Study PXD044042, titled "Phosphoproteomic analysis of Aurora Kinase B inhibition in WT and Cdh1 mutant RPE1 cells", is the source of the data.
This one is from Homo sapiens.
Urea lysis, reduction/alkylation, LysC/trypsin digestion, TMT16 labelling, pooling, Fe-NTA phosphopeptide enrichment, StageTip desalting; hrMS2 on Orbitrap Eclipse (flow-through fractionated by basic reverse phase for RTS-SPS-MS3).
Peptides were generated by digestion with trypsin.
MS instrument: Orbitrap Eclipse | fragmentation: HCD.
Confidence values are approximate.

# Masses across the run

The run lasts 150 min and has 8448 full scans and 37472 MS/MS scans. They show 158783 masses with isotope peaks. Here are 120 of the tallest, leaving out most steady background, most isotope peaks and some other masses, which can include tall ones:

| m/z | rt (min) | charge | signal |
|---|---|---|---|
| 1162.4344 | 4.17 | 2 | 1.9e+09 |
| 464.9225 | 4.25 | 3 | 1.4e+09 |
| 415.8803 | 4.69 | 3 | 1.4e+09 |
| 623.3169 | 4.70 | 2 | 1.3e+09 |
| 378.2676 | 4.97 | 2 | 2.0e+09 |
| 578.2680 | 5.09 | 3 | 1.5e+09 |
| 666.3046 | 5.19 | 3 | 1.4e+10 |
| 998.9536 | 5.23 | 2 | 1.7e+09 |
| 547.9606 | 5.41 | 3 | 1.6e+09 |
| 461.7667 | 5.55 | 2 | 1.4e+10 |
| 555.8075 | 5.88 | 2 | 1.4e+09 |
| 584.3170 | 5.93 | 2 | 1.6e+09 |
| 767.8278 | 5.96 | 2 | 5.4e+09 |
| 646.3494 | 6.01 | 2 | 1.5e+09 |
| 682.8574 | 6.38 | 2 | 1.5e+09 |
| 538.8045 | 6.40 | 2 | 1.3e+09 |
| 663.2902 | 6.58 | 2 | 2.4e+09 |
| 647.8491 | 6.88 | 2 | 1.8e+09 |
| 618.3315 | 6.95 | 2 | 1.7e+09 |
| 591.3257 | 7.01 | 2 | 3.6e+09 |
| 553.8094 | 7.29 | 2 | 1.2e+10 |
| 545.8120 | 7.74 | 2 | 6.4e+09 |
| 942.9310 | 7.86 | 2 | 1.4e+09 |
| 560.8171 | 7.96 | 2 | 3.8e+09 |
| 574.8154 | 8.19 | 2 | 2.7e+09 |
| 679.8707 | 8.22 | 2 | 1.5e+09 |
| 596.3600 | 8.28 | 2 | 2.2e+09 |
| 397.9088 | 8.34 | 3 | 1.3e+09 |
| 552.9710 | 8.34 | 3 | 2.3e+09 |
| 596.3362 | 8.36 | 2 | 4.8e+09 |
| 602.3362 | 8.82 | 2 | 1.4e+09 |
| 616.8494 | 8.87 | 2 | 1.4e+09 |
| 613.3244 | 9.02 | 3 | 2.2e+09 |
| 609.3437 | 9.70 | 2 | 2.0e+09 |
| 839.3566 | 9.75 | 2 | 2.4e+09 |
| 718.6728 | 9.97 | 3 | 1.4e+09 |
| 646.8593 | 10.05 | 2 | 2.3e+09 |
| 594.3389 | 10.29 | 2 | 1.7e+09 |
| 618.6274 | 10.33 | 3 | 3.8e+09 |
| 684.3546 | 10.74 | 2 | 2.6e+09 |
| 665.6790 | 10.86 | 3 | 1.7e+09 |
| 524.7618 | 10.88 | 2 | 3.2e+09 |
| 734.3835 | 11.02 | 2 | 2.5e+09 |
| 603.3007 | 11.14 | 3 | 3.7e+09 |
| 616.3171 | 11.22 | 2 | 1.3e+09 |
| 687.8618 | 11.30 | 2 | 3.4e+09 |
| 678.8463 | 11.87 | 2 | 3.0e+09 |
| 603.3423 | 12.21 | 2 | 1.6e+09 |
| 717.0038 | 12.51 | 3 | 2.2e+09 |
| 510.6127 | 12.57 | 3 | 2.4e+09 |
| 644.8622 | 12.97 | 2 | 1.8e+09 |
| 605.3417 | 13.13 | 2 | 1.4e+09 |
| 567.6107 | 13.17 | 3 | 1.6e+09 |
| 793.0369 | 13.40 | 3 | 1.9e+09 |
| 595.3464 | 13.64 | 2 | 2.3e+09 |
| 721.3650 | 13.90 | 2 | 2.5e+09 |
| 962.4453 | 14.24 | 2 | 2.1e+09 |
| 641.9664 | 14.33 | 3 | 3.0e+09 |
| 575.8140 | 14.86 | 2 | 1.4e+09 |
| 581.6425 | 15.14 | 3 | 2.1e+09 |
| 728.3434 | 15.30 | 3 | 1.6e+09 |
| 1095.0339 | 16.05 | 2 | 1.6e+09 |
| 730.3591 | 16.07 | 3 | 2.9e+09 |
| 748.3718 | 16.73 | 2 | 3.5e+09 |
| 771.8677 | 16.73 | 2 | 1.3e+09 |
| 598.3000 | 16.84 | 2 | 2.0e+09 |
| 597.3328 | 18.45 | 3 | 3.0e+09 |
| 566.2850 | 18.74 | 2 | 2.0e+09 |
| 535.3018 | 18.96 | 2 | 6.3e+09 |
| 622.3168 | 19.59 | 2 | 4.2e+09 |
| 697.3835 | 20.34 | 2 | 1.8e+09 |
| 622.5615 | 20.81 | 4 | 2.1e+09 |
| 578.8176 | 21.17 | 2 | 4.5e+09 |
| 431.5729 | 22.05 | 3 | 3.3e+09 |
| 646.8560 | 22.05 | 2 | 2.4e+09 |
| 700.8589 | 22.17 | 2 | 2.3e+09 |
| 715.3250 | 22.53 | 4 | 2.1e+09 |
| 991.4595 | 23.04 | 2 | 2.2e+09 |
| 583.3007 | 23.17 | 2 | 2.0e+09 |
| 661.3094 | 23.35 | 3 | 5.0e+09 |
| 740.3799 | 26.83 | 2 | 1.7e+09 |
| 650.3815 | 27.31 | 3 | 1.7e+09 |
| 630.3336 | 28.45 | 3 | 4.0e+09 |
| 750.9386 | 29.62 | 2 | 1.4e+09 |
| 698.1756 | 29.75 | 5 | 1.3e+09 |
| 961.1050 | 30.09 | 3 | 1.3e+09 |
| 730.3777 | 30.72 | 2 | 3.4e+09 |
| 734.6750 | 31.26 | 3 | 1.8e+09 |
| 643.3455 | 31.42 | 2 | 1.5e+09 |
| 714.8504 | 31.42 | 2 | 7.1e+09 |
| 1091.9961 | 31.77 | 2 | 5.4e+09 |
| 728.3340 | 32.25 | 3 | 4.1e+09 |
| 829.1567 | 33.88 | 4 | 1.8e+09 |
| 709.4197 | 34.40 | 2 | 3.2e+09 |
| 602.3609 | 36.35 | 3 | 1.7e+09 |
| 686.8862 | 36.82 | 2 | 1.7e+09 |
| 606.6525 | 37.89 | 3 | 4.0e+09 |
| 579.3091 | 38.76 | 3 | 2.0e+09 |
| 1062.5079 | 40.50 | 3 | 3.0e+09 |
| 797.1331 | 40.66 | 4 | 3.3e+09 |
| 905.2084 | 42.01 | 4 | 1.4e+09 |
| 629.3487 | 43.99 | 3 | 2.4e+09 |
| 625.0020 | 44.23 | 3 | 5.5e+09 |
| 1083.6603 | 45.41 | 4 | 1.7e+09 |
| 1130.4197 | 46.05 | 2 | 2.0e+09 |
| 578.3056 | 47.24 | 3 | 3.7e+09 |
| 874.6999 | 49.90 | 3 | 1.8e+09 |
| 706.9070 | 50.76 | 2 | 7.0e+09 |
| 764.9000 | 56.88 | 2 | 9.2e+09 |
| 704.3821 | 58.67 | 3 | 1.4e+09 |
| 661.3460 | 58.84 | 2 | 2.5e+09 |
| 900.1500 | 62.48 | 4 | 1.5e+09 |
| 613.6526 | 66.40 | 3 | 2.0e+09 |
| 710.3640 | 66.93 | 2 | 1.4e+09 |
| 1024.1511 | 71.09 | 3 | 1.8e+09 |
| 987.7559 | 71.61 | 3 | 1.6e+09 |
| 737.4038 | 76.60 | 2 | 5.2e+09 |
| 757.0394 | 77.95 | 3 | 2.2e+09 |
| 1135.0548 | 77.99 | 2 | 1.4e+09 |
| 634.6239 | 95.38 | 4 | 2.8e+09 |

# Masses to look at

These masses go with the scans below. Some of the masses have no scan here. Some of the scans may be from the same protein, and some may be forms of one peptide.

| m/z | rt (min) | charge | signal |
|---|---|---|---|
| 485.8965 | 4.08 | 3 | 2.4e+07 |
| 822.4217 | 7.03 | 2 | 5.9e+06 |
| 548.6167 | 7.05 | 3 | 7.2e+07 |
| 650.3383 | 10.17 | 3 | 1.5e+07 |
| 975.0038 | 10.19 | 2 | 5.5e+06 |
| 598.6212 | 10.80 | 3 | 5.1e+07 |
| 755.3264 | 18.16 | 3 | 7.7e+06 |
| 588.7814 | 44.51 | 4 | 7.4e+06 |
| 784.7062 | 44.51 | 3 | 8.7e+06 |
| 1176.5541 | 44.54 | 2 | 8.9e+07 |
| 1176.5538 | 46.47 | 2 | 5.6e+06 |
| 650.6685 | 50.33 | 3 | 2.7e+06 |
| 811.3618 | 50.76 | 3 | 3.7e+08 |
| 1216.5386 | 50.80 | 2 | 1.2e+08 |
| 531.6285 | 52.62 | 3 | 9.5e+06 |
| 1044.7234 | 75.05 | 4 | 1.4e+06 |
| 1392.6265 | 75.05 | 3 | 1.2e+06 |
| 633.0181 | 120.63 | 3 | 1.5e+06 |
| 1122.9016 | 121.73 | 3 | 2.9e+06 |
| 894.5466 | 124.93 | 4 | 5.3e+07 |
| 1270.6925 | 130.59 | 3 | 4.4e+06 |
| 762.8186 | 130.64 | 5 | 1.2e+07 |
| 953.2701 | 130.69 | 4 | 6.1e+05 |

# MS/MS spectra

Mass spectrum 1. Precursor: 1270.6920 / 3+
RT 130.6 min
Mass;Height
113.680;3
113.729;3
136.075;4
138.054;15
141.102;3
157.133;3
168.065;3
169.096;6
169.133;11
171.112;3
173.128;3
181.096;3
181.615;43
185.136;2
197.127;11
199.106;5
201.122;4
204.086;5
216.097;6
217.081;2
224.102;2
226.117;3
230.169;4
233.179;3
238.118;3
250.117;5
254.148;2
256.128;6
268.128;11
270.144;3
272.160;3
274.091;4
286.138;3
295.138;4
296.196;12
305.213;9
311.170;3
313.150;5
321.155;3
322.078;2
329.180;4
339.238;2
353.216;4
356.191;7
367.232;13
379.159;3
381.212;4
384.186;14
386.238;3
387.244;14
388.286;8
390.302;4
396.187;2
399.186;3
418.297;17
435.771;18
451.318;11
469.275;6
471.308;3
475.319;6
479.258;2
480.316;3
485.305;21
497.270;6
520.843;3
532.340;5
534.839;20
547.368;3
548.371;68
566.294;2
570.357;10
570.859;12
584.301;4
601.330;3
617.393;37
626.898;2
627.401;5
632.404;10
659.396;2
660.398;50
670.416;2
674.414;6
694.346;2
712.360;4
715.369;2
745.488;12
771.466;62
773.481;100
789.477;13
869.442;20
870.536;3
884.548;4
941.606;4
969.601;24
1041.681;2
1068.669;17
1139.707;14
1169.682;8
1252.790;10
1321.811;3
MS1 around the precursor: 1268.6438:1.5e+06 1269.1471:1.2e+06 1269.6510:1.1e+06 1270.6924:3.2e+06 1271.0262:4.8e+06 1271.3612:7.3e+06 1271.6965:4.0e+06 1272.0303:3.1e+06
Explained peaks: 451.318 [y1] | 548.371 [y2] | 715.369 [y3] | 869.442 [y5] | 418.297 [b1] | 475.319 [b2] | 532.340 [b3] | 660.398 [b4] | 773.481 [b5] | 870.536 [b6] | 969.601 [b7] | 1068.669 [b8] | 1139.707 [b9] | 1252.790 [b10] | 617.393 [y3-H3PO4] | 674.414 [y4-H3PO4] | 771.466 [y5-H3PO4] | 386.238 [y5-H3PO4++] | 884.548 [y6-H3PO4] | 1169.682 [y9-H3PO4] | 1321.811 [b11-H2O] | 390.302 [a1] | 632.404 [a4] | 745.488 [a5] | 941.606 [a7] | 141.102 [int. PA-CO] | 169.096 [int. PA] | 169.133 [int. PV-CO] | 171.112 [int. VA] | 173.128 [int. IS-CO] | 181.096 [int. PT-H2O] | 197.127 [int. PV] | 199.106 [int. PT] | 201.122 [int. IS] | 216.097 [int. SQ] | 217.081 [int. SE] | 226.117 [int. QP] | 238.118 [int. PAS-H2O] | 254.148 [int. AIS-H2O] | 256.128 [int. PAS] | 268.128 [int. PTS-H2O] | 272.160 [int. AIS] | 286.138 [int. PTS] | 295.138 [int. SQP-H2O] | 296.196 [int. PVV] | 311.170 [int. LSQ-H2O] | 313.150 [int. SQP] | 322.078 [int. PGS(ph)] | 329.180 [int. LSQ] | 356.191 [int. GGQL] | 367.232 [int. PVVA] | 384.186 [int. PASGA] | 480.316 [int. PVVAI] | 497.270 [int. PASGAL] | 136.075 [imm Y] | 305.213 [intact tag]
Candidate peptides:
#1 (tmtpro)-LGGQLPVVAISLSEYPASGALSQPTSIPGS(ph)PK(tmtpro) (0.99)
Source protein: Pleckstrin homology-like domain family B member 1 (PHLDB1, Q86UU1)

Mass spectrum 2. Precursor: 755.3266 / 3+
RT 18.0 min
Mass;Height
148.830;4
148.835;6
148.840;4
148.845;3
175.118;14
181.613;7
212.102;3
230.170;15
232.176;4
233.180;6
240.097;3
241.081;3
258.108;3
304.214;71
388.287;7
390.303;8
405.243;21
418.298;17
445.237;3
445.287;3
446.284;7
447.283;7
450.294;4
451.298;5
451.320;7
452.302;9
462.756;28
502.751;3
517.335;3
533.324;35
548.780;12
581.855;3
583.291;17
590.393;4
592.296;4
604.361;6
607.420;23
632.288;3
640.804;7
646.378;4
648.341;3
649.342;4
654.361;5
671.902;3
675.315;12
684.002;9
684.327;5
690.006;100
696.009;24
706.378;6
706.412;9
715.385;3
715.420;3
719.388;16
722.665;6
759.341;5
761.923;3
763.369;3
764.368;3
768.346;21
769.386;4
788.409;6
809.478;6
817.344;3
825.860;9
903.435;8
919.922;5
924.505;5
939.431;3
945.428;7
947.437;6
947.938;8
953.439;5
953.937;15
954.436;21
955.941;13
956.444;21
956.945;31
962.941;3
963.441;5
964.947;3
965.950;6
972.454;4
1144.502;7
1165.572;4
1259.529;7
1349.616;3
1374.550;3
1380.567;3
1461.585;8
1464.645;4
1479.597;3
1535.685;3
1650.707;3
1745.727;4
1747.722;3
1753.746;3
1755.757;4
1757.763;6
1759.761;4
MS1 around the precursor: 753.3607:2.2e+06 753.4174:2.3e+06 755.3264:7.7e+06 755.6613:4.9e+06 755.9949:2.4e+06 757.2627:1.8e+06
Explained peaks: 175.118 [y1] | 607.420 [y2] | 304.214 [y2++] | 809.478 [y4] | 405.243 [y4++] | 924.505 [y5] | 462.756 [y5++] | 548.780 [y7++] | 418.298 [b1] | 533.324 [b2] | 604.361 [b3] | 719.388 [b4] | 590.393 [y2-NH3] | 1165.572 [y8-H3PO4] | 583.291 [y8-H3PO4++] | 640.804 [y9-H3PO4++] | 788.409 [b5-H3PO4] | 903.435 [b6-H3PO4] | 390.303 [a1] | 722.665 [precursor-H3PO4+++]
Candidate peptides:
#1 (tmtpro)-LDADS(ph)DS(ph)GDDSDK(tmtpro)R (0.99)
Source protein: Isoform 3 of Kinesin-like protein KIF1B (KIF1B, O60333-3)

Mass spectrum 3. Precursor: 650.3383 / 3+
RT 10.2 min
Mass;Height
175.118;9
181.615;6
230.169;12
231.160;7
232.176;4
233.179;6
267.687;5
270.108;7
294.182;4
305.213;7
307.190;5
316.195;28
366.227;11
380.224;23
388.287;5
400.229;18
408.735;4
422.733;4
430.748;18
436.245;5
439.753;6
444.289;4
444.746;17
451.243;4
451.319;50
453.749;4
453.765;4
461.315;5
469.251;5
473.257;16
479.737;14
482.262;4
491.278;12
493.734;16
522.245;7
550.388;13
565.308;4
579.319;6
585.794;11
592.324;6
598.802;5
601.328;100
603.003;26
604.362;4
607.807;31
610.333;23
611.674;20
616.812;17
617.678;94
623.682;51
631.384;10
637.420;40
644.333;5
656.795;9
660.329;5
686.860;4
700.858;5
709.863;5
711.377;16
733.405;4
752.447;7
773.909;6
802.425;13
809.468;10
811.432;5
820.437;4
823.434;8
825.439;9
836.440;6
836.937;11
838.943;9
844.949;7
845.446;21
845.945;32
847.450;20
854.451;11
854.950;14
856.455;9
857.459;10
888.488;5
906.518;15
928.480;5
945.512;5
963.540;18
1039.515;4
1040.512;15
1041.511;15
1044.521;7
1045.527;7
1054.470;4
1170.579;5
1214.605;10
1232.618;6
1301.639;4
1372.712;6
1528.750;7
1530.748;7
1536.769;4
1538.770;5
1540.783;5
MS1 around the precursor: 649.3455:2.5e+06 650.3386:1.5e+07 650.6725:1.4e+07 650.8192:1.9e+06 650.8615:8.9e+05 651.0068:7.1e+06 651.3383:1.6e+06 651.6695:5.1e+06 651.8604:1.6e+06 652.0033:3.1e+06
Explained peaks: 451.319 [y1] | 550.388 [y2] | 637.420 [y3] | 752.447 [y4] | 809.468 [y5] | 906.518 [y6] | 453.765 [y6++] | 963.540 [y7] | 461.315 [b1] | 231.160 [b1++] | 493.734 [b5++] | 522.245 [b6++] | 656.795 [b9++] | 631.384 [b3-H3PO4] | 316.195 [b3-H3PO4++] | 380.224 [b4-H3PO4++] | 888.488 [b5-H3PO4] | 444.746 [b5-H3PO4++] | 945.512 [b6-H3PO4] | 473.257 [b6-H3PO4++] | 1214.605 [b9-H3PO4] | 607.807 [b9-H3PO4++] | 1301.639 [b10-H3PO4] | 700.858 [b11-H3PO4++] | 617.678 [precursor-H3PO4+++] | 644.333 [precursor-H2O+++] | 270.108 [int. PGD] | 305.213 [intact tag]
Candidate peptides:
#1 (tmtpro)-RTS(ph)QEGPGDSVK(tmtpro) (0.85)
#2 (tmtpro)-RT(ph)SQEGPGDSVK(tmtpro) (0.10)
Too few site-determining ions to place the modification firmly.
Source protein: Kinesin light chain 4 (KLC4, Q9NSK0)

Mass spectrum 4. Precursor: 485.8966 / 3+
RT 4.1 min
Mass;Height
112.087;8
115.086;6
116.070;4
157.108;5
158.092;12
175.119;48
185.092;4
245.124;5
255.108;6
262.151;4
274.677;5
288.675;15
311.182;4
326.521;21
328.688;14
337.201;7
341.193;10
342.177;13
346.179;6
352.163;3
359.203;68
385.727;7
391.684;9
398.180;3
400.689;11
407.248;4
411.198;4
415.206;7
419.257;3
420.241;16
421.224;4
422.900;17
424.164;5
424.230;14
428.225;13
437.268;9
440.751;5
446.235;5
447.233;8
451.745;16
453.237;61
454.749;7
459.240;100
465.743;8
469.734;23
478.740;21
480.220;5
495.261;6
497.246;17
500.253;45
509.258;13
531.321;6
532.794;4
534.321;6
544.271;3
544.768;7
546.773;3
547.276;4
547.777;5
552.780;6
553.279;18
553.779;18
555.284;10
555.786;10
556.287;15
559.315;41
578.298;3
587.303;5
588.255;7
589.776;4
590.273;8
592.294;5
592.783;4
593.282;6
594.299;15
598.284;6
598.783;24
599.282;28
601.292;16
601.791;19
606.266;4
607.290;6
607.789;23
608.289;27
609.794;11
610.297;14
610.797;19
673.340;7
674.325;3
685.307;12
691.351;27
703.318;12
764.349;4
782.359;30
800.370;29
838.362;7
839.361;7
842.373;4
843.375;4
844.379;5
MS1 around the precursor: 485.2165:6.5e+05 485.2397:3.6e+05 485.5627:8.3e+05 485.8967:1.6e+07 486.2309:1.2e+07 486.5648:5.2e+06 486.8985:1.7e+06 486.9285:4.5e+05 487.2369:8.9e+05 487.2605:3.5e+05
Explained peaks: 175.119 [y1] | 262.151 [y2] | 359.203 [y3] | 420.241 [b1] | 288.675 [b2++] | 337.201 [b3++] | 385.727 [b4++] | 465.743 [b5++] | 157.108 [y1-H2O] | 158.092 [y1-NH3] | 245.124 [y2-NH3] | 341.193 [y3-H2O] | 342.177 [y3-NH3] | 428.225 [y4-H3PO4] | 588.255 [y5-H3PO4] | 685.307 [y6-H3PO4] | 782.359 [y7-H3PO4] | 391.684 [y7-H3PO4++] | 469.734 [y8-H3PO4++] | 559.315 [b2-NH3] | 328.688 [b3-NH3++] | 500.253 [b6-H3PO4++] | 592.294 [b8-H3PO4++] | 453.237 [precursor-H3PO4+++] | 480.220 [precursor-NH3+++] | 112.087 [imm R-NH3]
Candidate peptides:
#1 (tmtpro)-DRPPC(cam)S(ph)PSR (0.99)
Source protein: Polypyrimidine tract-binding protein 3 (PTBP3, O95758)

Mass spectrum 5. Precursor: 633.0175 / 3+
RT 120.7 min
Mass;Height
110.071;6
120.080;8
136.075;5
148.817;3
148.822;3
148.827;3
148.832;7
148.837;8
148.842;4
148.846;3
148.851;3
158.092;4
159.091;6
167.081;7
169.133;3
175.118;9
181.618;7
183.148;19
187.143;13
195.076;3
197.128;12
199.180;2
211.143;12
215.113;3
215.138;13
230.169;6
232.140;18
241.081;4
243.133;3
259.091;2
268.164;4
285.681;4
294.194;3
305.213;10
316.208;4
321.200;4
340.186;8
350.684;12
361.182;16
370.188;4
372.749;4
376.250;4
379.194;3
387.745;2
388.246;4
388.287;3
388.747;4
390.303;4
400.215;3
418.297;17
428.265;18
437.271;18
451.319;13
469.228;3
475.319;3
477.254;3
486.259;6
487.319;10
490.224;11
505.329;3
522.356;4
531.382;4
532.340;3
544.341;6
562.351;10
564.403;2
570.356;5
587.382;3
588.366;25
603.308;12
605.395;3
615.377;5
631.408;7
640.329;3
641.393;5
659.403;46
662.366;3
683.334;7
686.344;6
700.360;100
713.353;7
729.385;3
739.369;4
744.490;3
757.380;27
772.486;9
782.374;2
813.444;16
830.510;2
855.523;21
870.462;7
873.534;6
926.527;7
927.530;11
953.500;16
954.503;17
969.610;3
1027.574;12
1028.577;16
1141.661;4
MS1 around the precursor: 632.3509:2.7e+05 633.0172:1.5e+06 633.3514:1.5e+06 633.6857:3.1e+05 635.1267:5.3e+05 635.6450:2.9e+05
Explained peaks: 175.118 [y1] | 232.140 [y2] | 361.182 [y3] | 490.224 [y4] | 603.308 [y5] | 700.360 [y6] | 350.684 [y6++] | 813.444 [y7] | 926.527 [y8] | 1027.574 [y9] | 418.297 [b1] | 505.329 [b2] | 686.344 [b3] | 757.380 [b4] | 870.462 [b5] | 158.092 [y1-NH3] | 215.113 [y2-NH3] | 683.334 [y6-NH3] | 487.319 [b2-H2O] | 588.366 [b3-H3PO4] | 659.403 [b4-H3PO4] | 739.369 [b4-H2O] | 772.486 [b5-H3PO4] | 873.534 [b6-H3PO4] | 953.500 [b6-H2O] | 390.303 [a1] | 729.385 [a4] | 183.148 [int. LP-CO] | 187.143 [int. IT-CO] | 197.128 [int. IT-H2O] | 211.143 [int. LP] | 215.138 [int. IT] | 241.081 [int. EE-H2O] | 243.133 [int. LE] | 259.091 [int. EE] | 340.186 [int. PLE] | 469.228 [int. PLEE] | 305.213 [intact tag] | 954.503 [b6-H2O iso1]
Candidate peptides:
#1 (tmtpro)-LST(ph)AITLLPLEEGR (0.50)
#2 (tmtpro)-LS(ph)TAITLLPLEEGR (0.50)
Too few site-determining ions to place the modification firmly.
Source protein: Pleckstrin homology-like domain family B member 1 (PHLDB1, Q86UU1)

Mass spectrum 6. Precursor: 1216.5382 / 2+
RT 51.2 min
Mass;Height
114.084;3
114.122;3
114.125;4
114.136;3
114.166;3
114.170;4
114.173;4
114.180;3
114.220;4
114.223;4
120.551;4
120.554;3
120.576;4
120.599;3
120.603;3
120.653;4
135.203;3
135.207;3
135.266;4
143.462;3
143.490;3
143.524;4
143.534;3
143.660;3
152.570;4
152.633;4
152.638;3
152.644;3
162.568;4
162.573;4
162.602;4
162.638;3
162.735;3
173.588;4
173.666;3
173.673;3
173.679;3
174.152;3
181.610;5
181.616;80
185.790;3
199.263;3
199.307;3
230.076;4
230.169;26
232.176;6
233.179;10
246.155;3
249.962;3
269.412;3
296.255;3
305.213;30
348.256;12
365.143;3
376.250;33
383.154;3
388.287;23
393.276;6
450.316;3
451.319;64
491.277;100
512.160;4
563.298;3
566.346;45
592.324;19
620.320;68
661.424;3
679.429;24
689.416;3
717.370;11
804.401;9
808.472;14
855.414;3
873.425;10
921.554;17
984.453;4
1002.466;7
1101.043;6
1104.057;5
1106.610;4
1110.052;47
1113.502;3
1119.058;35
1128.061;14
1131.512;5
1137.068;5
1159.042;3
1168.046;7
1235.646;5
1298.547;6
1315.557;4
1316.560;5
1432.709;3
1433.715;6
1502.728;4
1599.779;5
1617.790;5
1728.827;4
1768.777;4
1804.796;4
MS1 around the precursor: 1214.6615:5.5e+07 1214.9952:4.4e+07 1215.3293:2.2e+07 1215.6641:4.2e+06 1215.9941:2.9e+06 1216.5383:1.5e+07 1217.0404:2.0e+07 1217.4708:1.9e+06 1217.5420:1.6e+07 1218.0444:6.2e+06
Explained peaks: 451.319 [y1] | 566.346 [y2] | 679.429 [y3] | 808.472 [y4] | 921.554 [y5] | 376.250 [b1] | 491.277 [b2] | 620.320 [b3] | 717.370 [b4] | 804.401 [b5] | 661.424 [y3-H2O] | 873.425 [b6-H3PO4] | 1002.466 [b7-H3PO4] | 1131.512 [b8-H3PO4] | 348.256 [a1] | 592.324 [a3] | 305.213 [intact tag]
Candidate peptides:
#1 (tmtpro)-ADEPSS(ph)EES(ph)DLEIDK(tmtpro) (0.95)
Source protein: Hsc70-interacting protein (ST13, P50502) (or a close relative)

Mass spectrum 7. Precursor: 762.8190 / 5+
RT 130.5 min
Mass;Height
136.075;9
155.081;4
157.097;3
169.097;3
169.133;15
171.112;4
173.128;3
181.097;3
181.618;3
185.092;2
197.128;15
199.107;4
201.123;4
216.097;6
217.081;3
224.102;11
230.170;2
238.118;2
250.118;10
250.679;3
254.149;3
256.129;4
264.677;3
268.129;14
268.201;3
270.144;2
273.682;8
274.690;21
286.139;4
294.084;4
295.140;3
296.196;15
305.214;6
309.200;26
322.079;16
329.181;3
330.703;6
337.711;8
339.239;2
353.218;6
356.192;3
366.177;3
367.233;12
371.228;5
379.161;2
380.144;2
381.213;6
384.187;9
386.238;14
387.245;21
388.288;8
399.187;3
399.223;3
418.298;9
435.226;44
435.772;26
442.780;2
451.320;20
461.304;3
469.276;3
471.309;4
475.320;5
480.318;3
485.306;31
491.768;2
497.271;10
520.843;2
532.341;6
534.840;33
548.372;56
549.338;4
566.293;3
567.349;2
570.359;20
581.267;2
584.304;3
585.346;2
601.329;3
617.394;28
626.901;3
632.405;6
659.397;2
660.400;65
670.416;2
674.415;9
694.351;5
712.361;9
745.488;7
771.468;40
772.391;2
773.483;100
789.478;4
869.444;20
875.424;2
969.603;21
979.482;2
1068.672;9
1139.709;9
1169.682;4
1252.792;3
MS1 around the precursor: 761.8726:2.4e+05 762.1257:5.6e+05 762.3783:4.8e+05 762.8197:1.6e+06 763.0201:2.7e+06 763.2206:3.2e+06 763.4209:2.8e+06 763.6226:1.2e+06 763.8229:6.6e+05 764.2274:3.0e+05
The same neutral mass as scan 1, at another charge and at about the same time. Recurring here: that scan's b5, b7, b8, b9, b10, y1, y2 and y5.
Explained peaks: 451.320 [y1] | 548.372 [y2] | 274.690 [y2++] | 772.391 [y4] | 869.444 [y5] | 435.226 [y5++] | 491.768 [y6++] | 418.298 [b1] | 475.320 [b2] | 532.341 [b3] | 660.400 [b4] | 773.483 [b5] | 969.603 [b7] | 1068.672 [b8] | 1139.709 [b9] | 1252.792 [b10] | 617.394 [y3-H3PO4] | 309.200 [y3-H3PO4++] | 674.415 [y4-H3PO4] | 337.711 [y4-H3PO4++] | 771.468 [y5-H3PO4] | 386.238 [y5-H3PO4++] | 442.780 [y6-H3PO4++] | 1169.682 [y9-H3PO4] | 585.346 [y9-H3PO4++] | 632.405 [a4] | 745.488 [a5] | 155.081 [int. PG] | 169.097 [int. PA] | 169.133 [int. PV-CO] | 171.112 [int. VA] | 173.128 [int. IS-CO] | 181.097 [int. PT-H2O] | 197.128 [int. PV] | 199.107 [int. PT] | 201.123 [int. IS] | 216.097 [int. SQ] | 217.081 [int. SE] | 238.118 [int. PAS-H2O] | 256.129 [int. PAS] | 268.129 [int. PTS-H2O] | 286.139 [int. PTS] | 296.196 [int. PVV] | 322.079 [int. PGS(ph)] | 329.181 [int. LSQ] | 356.192 [int. GGQL] | 367.233 [int. PVVA] | 371.228 [int. VAIS] | 380.144 [int. SEY] | 384.187 [int. PASGA] | 399.223 [int. PTSI] | 480.318 [int. PVVAI] | 497.271 [int. PASGAL] | 567.349 [int. PVVAIS] | 136.075 [imm Y] | 305.214 [intact tag]
Candidate peptides:
#1 (tmtpro)-LGGQLPVVAISLSEYPASGALSQPTSIPGS(ph)PK(tmtpro) (0.99)
Source protein: Pleckstrin homology-like domain family B member 1 (PHLDB1, Q86UU1)

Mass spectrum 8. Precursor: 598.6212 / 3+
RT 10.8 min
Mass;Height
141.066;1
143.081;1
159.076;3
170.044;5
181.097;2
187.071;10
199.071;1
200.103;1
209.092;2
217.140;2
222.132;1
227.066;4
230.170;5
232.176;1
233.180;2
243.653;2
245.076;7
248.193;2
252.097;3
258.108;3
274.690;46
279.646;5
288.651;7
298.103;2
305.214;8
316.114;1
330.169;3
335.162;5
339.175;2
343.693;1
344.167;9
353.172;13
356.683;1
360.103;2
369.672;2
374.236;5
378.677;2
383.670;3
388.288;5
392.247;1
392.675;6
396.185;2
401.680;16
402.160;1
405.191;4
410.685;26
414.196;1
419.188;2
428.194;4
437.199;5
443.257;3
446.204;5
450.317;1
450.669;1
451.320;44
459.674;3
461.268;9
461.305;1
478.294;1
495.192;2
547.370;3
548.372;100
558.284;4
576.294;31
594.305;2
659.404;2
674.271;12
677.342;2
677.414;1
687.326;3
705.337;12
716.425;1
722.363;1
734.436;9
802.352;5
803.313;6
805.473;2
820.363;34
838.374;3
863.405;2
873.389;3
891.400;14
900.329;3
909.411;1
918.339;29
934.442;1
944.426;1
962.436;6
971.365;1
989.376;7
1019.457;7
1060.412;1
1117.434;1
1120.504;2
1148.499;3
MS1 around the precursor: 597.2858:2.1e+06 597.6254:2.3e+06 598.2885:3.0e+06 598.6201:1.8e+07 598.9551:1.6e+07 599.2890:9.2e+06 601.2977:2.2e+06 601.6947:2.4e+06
Explained peaks: 451.320 [y1] | 548.372 [y2] | 274.690 [y2++] | 677.414 [y3] | 734.436 [y4] | 805.473 [y5] | 392.247 [b1] | 674.271 [b3] | 803.313 [b4] | 918.339 [b5] | 989.376 [b6] | 1060.412 [b7] | 1117.434 [b8] | 659.404 [y3-H2O] | 716.425 [y4-H2O] | 461.268 [b2-H3PO4] | 576.294 [b3-H3PO4] | 705.337 [b4-H3PO4] | 820.363 [b5-H3PO4] | 900.329 [b5-H2O] | 891.400 [b6-H3PO4] | 971.365 [b6-H2O] | 962.436 [b7-H3PO4] | 1019.457 [b8-H3PO4] | 1148.499 [b9-H3PO4] | 143.081 [int. AA] | 159.076 [int. DA-CO] | 187.071 [int. DA] | 200.103 [int. AAG] | 227.066 [int. DE-H2O] | 245.076 [int. DE] | 258.108 [int. DAA] | 298.103 [int. EDA-H2O] | 316.114 [int. EDA] | 360.103 [int. DED] | 305.214 [intact tag]
Candidate peptides:
#1 (tmtpro)-SS(ph)DEDAAGEPK(tmtpro) (0.70)
#2 (tmtpro)-S(ph)SDEDAAGEPK(tmtpro) (0.25)
Too few site-determining ions to place the modification firmly.
Source protein: DNA-directed RNA polymerase III subunit RPC3 (POLR3C, Q9BUI4)

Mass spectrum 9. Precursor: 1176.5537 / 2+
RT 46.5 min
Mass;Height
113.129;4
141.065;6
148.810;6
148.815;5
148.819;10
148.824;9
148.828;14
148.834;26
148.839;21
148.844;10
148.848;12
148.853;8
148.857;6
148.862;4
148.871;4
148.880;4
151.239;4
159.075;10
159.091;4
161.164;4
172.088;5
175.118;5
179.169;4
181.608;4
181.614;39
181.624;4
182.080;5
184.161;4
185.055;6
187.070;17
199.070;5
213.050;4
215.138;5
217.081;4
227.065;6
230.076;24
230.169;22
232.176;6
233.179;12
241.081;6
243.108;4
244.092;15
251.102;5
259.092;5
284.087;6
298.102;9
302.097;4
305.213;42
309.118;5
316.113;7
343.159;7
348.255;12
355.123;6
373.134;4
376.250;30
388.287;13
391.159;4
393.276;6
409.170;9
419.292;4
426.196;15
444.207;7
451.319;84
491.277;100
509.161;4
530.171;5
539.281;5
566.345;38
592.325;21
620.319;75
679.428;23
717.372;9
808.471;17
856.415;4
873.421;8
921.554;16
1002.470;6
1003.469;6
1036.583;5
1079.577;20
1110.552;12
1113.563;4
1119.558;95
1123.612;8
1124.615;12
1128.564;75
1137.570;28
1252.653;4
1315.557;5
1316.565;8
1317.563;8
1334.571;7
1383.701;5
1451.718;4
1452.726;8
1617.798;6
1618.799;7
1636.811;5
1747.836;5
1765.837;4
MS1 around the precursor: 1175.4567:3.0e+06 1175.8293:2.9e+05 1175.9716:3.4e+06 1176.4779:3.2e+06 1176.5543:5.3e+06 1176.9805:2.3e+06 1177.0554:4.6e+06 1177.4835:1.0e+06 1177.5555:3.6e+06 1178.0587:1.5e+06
Relative to scan 6, the neutral mass is about 79.97 Da lighter. The peaks in common include that scan's b2, b3, b4, y1, y2, y3, y4 and y5.
Explained peaks: 451.319 [y1] | 566.345 [y2] | 679.428 [y3] | 808.471 [y4] | 921.554 [y5] | 1036.583 [y6] | 1123.612 [y7] | 1252.653 [y8] | 376.250 [b1] | 491.277 [b2] | 620.319 [b3] | 717.372 [b4] | 873.421 [b6-H3PO4] | 1002.470 [b7-H3PO4] | 348.255 [a1] | 592.325 [a3] | 305.213 [intact tag] | 1003.469 [b7-H3PO4 iso1]
Candidate peptides:
#1 (tmtpro)-ADEPS(ph)SEESDLEIDK(tmtpro) (0.60)
#2 (tmtpro)-ADEPSS(ph)EESDLEIDK(tmtpro) (0.40)
Too few site-determining ions to place the modification firmly.
Source protein: Hsc70-interacting protein (ST13, P50502) (or a close relative)

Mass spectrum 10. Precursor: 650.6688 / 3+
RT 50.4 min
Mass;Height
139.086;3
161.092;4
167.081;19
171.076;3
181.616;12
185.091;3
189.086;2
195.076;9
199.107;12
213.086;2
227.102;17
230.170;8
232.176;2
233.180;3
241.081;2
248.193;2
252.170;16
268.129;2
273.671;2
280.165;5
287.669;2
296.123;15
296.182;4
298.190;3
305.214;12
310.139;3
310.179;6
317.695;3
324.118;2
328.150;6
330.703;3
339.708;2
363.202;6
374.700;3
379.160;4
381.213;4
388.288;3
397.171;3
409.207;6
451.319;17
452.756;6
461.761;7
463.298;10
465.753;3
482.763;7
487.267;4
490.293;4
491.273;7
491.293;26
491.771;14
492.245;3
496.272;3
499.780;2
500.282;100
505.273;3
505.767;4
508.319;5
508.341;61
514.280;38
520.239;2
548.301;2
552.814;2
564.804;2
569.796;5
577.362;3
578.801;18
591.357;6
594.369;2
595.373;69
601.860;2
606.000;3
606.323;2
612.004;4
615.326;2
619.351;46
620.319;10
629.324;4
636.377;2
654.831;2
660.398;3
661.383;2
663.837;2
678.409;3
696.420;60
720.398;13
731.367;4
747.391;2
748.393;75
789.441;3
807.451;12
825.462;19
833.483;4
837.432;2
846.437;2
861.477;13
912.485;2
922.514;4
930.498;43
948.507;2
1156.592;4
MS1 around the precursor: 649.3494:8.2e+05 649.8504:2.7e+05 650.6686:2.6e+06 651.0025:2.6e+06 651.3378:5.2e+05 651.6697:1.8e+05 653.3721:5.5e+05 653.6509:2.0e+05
Explained peaks: 451.319 [y1] | 508.341 [y2] | 595.373 [y3] | 298.190 [y3++] | 696.420 [y4] | 825.462 [y5] | 922.514 [y6] | 461.761 [y6++] | 491.293 [b1] | 619.351 [b2] | 748.393 [b3] | 861.477 [b4] | 577.362 [y3-H2O] | 678.409 [y4-H2O] | 339.708 [y4-H2O++] | 807.451 [y5-H2O] | 452.756 [y6-H2O++] | 496.272 [y7-H3PO4++] | 552.814 [y8-H3PO4++] | 731.367 [b3-NH3] | 930.498 [b5-H3PO4] | 1156.592 [b7-H3PO4] | 463.298 [a1] | 591.357 [a2] | 720.398 [a3] | 833.483 [a4] | 161.092 [int. TS-CO] | 171.076 [int. TS-H2O] | 189.086 [int. TS] | 199.107 [int. PE-CO] | 227.102 [int. PE] | 310.139 [int. PET-H2O] | 328.150 [int. PET] | 305.214 [intact tag]
Candidate peptides:
#1 (tmtpro)-WQELS(ph)PETSGK(tmtpro) (0.99)
Source protein: E3 ubiquitin-protein ligase RNF216 (RNF216, Q9NWF9)

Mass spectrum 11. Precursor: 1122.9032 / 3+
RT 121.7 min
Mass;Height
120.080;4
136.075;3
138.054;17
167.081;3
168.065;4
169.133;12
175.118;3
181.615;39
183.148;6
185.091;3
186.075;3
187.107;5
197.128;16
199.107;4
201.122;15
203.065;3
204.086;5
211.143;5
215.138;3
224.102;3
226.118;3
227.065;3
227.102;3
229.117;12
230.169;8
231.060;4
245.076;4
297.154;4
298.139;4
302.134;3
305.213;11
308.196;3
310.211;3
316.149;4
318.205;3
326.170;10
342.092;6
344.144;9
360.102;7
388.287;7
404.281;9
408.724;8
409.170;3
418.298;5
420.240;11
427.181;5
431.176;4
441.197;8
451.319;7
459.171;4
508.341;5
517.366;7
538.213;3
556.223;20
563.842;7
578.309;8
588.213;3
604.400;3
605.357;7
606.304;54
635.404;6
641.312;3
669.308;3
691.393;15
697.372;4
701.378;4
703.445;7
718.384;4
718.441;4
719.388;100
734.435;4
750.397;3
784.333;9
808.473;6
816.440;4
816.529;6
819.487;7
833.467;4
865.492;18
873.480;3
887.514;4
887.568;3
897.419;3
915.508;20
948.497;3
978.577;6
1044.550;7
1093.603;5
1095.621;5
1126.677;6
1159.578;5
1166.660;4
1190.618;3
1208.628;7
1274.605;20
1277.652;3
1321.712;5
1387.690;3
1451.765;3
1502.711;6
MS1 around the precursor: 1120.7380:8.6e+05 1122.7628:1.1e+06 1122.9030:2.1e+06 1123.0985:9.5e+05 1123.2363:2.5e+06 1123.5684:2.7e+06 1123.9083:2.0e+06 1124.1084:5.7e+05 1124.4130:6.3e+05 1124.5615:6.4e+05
Explained peaks: 808.473 [y4] | 865.492 [y5] | 978.577 [y6] | 1093.603 [y7] | 1208.628 [y8] | 1321.712 [y9] | 420.240 [b1] | 606.304 [b3] | 719.388 [b4] | 816.440 [b5] | 915.508 [b6] | 1044.550 [b7] | 1159.578 [b8] | 1274.605 [b9] | 1387.690 [b10] | 1502.711 [b11] | 1190.618 [y8-H2O] | 701.378 [b4-H2O] | 578.309 [a3] | 691.393 [a4] | 887.514 [a6] | 298.139 [int. DLS-H2O] | 302.134 [int. SDV] | 310.211 [int. LPV] | 316.149 [int. DLS] | 326.170 [int. PVE] | 342.092 [int. EDD-H2O] | 344.144 [int. VED] | 360.102 [int. EDD] | 431.176 [int. DLSD] | 441.197 [int. PVED] | 459.171 [int. VEDD] | 556.223 [int. PVEDD] | 605.357 [int. GK(tmtpro)D] | 669.308 [int. PVEDDI] | 718.441 [int. DLGK(tmtpro)] | 305.213 [intact tag]
Candidate peptides:
#1 (tmtpro)-DGELPVEDDIDLSDVELDDLGK(tmtpro)DEL (0.99)
Source protein: Protein disulfide-isomerase A6 (PDIA6, Q15084)

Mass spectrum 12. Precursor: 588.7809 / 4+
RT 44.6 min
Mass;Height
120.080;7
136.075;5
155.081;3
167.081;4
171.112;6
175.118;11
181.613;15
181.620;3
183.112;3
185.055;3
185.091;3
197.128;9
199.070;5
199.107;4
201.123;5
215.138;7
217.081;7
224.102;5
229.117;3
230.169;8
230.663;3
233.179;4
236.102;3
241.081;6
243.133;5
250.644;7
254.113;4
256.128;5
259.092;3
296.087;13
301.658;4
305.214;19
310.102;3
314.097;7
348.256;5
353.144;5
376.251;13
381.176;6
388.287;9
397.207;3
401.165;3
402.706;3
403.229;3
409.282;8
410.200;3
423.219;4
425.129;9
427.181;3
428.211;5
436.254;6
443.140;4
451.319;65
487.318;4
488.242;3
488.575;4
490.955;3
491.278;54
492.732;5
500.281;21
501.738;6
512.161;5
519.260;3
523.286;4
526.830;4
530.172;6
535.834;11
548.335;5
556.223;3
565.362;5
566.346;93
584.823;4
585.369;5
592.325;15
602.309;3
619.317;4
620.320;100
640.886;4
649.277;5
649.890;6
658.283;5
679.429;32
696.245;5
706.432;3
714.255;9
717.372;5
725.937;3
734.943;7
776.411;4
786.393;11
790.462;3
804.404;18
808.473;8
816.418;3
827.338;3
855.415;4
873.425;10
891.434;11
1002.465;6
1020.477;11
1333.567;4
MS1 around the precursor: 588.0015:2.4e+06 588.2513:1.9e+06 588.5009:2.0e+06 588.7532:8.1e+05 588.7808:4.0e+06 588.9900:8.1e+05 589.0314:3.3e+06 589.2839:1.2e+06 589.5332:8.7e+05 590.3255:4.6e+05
Relative to scan 6, this peptide measures about 79.97 Da lighter. The peaks in common include that scan's b2, b3, b4, b5, y1, y2, y3 and y4.
Explained peaks: 451.319 [y1] | 566.346 [y2] | 679.429 [y3] | 808.473 [y4] | 376.251 [b1] | 491.278 [b2] | 620.320 [b3] | 717.372 [b4] | 804.404 [b5] | 891.434 [b6] | 1020.477 [b7] | 548.335 [y2-H2O] | 790.462 [y4-H2O] | 602.309 [b3-H2O] | 786.393 [b5-H2O] | 873.425 [b6-H2O] | 1002.465 [b7-H2O] | 1333.567 [b10-H3PO4] | 348.256 [a1] | 592.325 [a3] | 776.411 [a5] | 167.081 [int. PS-H2O] | 185.091 [int. PS] | 199.070 [int. SE-H2O] | 201.123 [int. DL-CO] | 215.138 [int. LE-CO] | 217.081 [int. SE] | 229.117 [int. DL] | 241.081 [int. EE-H2O] | 243.133 [int. LE] | 259.092 [int. EE] | 401.165 [int. EPSS] | 305.214 [intact tag]
Candidate peptides:
#1 (tmtpro)-ADEPSSEES(ph)DLEIDK(tmtpro) (0.95)
Source protein: Hsc70-interacting protein (ST13, P50502) (or a close relative)

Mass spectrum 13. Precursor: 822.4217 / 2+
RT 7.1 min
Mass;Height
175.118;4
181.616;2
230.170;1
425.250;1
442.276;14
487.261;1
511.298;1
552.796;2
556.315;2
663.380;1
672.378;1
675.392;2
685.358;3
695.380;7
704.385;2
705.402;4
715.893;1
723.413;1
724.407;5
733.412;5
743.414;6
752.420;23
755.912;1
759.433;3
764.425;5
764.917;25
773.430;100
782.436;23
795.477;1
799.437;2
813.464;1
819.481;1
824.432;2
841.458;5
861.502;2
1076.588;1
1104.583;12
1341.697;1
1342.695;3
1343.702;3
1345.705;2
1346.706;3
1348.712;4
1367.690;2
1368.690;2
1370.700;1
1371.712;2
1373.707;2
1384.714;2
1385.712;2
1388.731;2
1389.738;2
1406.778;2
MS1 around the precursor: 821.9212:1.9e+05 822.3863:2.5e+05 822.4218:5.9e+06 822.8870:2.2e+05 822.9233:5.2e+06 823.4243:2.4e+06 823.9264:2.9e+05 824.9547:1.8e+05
Explained peaks: 175.118 [y1] | 442.276 [y4] | 556.315 [b3] | 685.358 [b4] | 841.458 [b5] | 425.250 [y4-NH3] | 511.298 [y5-H3PO4] | 705.402 [y7-H3PO4] | 861.502 [y8-H3PO4] | 824.432 [b5-NH3] | 1104.583 [b8-H3PO4] | 552.796 [b8-H3PO4++] | 813.464 [a5] | 773.430 [precursor-H3PO4++]
Candidate peptides:
#1 (tmtpro)-GGHERPPS(ph)PGLR (0.99)
Source protein: Pleckstrin homology-like domain family B member 1 (PHLDB1, Q86UU1)

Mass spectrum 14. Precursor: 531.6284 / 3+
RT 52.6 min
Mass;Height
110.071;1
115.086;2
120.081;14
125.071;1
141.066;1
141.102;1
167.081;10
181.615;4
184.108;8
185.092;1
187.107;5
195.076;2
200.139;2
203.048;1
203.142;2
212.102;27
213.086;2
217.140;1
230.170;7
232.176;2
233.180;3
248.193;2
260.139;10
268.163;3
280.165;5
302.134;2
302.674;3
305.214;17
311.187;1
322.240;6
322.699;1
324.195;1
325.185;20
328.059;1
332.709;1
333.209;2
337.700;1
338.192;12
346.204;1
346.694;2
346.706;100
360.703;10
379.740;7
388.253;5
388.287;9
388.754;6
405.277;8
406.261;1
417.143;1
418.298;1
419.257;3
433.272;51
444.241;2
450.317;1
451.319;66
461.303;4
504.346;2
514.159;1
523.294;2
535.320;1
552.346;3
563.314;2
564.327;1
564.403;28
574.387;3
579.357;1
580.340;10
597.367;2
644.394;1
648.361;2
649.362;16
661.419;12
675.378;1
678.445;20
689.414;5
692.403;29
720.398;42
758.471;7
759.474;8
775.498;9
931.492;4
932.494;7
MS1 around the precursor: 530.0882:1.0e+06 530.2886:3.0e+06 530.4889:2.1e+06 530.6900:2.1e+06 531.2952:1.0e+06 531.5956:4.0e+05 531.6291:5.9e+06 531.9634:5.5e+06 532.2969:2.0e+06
Explained peaks: 451.319 [y1] | 564.403 [y2] | 678.445 [y3] | 775.498 [y4] | 388.253 [y4++] | 433.272 [b1] | 580.340 [b2] | 661.419 [y3-NH3] | 758.471 [y4-NH3] | 379.740 [y4-NH3++] | 563.314 [b2-NH3] | 649.362 [b3-H3PO4] | 720.398 [b4-H3PO4] | 931.492 [b6-H3PO4] | 405.277 [a1] | 552.346 [a2] | 184.108 [int. PN-CO] | 212.102 [int. PN] | 325.185 [int. PNL] | 120.081 [imm F] | 305.214 [intact tag]
Candidate peptides:
#1 (tmtpro)-QFS(ph)APNLK(tmtpro) (0.99)
Source protein: Isoform 3 of Kinesin-like protein KIF1B (KIF1B, O60333-3)

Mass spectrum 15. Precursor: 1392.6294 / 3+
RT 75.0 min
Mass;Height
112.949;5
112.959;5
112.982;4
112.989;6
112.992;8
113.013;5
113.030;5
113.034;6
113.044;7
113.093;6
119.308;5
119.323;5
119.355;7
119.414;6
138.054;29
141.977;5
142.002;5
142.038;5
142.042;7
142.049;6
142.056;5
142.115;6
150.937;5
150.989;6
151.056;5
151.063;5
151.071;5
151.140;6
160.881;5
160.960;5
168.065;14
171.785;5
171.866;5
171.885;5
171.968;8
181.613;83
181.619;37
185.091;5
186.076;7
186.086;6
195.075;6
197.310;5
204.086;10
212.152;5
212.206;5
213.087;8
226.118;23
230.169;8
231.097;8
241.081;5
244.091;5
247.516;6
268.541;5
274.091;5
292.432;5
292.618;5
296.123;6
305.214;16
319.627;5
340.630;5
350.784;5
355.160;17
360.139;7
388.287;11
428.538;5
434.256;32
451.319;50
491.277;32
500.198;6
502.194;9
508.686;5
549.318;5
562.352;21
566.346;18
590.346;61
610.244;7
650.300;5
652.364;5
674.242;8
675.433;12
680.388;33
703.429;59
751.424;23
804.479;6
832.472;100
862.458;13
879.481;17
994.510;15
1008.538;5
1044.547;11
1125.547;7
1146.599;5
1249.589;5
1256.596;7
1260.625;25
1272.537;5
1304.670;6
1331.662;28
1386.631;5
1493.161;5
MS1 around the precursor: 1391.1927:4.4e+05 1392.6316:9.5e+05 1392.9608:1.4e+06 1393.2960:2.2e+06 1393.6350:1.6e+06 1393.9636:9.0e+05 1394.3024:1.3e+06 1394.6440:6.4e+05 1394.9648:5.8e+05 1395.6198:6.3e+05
Explained peaks: 451.319 [y1] | 566.346 [y2] | 680.388 [y3] | 751.424 [y4] | 879.481 [y5] | 994.510 [y6] | 1125.547 [y7] | 1256.596 [y8] | 434.256 [b1] | 491.277 [b2] | 590.346 [b3] | 703.429 [b4] | 832.472 [b5] | 1044.547 [b7] | 1260.625 [b9] | 1331.662 [b10] | 549.318 [y2-NH3] | 862.458 [y5-NH3] | 562.352 [a3] | 675.433 [a4] | 804.479 [a5] | 1386.631 [precursor-H2O+++] | 185.091 [int. PD-CO] | 186.086 [int. NA] | 213.087 [int. PD] | 226.118 [int. PQ] | 231.097 [int. TE] | 244.091 [int. EN] | 355.160 [int. PQE] | 360.139 [int. TEE] | 500.198 [int. PDTDA] | 502.194 [int. PQEM(ox)] | 674.242 [int. PQEM(ox)GD] | 305.214 [intact tag]
Candidate peptides:
#1 (tmtpro)-EGVIEPDTDAPQEM(ox)GDENAEITEEMMDQANDK(tmtpro) (0.85)
#2 (tmtpro)-EGVIEPDTDAPQEMGDENAEITEEM(ox)MDQANDK(tmtpro) (0.15)
Too few site-determining ions to place the modification firmly.
Source protein: Hsc70-interacting protein (ST13, P50502)

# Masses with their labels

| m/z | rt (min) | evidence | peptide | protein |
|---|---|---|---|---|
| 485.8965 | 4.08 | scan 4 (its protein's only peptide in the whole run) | (tmtpro)-DRPPC(cam)S(ph)PSR | PTBP3 (rests on one peptide) |
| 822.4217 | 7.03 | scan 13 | (tmtpro)-GGHERPPS(ph)PGLR | PHLDB1 |
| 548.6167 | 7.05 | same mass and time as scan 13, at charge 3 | (tmtpro)-GGHERPPS(ph)PGLR | PHLDB1 |
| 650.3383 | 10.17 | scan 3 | (tmtpro)-RTS(ph)QEGPGDSVK(tmtpro) (site uncertain) | KLC4 |
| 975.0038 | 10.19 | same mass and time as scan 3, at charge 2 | (tmtpro)-RTS(ph)QEGPGDSVK(tmtpro) (site uncertain) | KLC4 |
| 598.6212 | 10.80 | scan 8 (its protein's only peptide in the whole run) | (tmtpro)-SS(ph)DEDAAGEPK(tmtpro) (site uncertain) | POLR3C (rests on one peptide) |
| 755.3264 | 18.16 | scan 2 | (tmtpro)-LDADS(ph)DS(ph)GDDSDK(tmtpro)R | KIF1B |
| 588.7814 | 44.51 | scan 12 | (tmtpro)-ADEPSSEES(ph)DLEIDK(tmtpro) | ST13 (or a close relative) |
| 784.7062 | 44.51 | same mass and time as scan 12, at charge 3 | (tmtpro)-ADEPSSEES(ph)DLEIDK(tmtpro) | ST13 (or a close relative) |
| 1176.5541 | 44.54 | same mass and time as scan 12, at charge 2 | (tmtpro)-ADEPSSEES(ph)DLEIDK(tmtpro) | ST13 (or a close relative) |
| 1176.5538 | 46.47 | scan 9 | (tmtpro)-ADEPS(ph)SEESDLEIDK(tmtpro) (site uncertain) | ST13 (or a close relative) |
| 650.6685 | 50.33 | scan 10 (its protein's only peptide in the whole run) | (tmtpro)-WQELS(ph)PETSGK(tmtpro) | RNF216 (rests on one peptide) |
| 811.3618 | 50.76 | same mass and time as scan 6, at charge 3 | (tmtpro)-ADEPSS(ph)EES(ph)DLEIDK(tmtpro) | ST13 (or a close relative) |
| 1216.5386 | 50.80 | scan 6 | (tmtpro)-ADEPSS(ph)EES(ph)DLEIDK(tmtpro) | ST13 (or a close relative) |
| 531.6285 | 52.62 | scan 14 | (tmtpro)-QFS(ph)APNLK(tmtpro) | KIF1B |
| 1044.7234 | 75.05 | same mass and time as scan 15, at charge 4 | (tmtpro)-EGVIEPDTDAPQEM(ox)GDENAEITEEMMDQANDK(tmtpro) (site uncertain) | ST13 |
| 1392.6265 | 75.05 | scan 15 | (tmtpro)-EGVIEPDTDAPQEM(ox)GDENAEITEEMMDQANDK(tmtpro) (site uncertain) | ST13 |
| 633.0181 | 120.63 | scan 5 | (tmtpro)-LST(ph)AITLLPLEEGR (site uncertain) | PHLDB1 |
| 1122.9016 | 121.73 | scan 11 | (tmtpro)-DGELPVEDDIDLSDVELDDLGK(tmtpro)DEL | PDIA6 |
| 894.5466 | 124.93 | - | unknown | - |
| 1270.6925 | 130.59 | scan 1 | (tmtpro)-LGGQLPVVAISLSEYPASGALSQPTSIPGS(ph)PK(tmtpro) | PHLDB1 |
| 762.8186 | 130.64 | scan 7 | (tmtpro)-LGGQLPVVAISLSEYPASGALSQPTSIPGS(ph)PK(tmtpro) | PHLDB1 |
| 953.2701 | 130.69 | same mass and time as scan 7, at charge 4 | (tmtpro)-LGGQLPVVAISLSEYPASGALSQPTSIPGS(ph)PK(tmtpro) | PHLDB1 |

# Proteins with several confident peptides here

- Scans 1, 5, 7 and 13: 3 peptides of Pleckstrin homology-like domain family B member 1 (PHLDB1, Q86UU1). These scans cover residues 50-63, 317-328 and 352-383 of its 1377 residues.
- Scans 2 and 14: 2 peptides of Isoform 3 of Kinesin-like protein KIF1B (KIF1B, O60333-3). These scans cover residues 659-672 and 1139-1146 of its 1153 residues.
- Scans 6, 9, 12 and 15: 2 peptides of Hsc70-interacting protein (ST13, P50502). These scans cover residues 71-117 of its 369 residues. 1 of the peptides could also come from a close relative.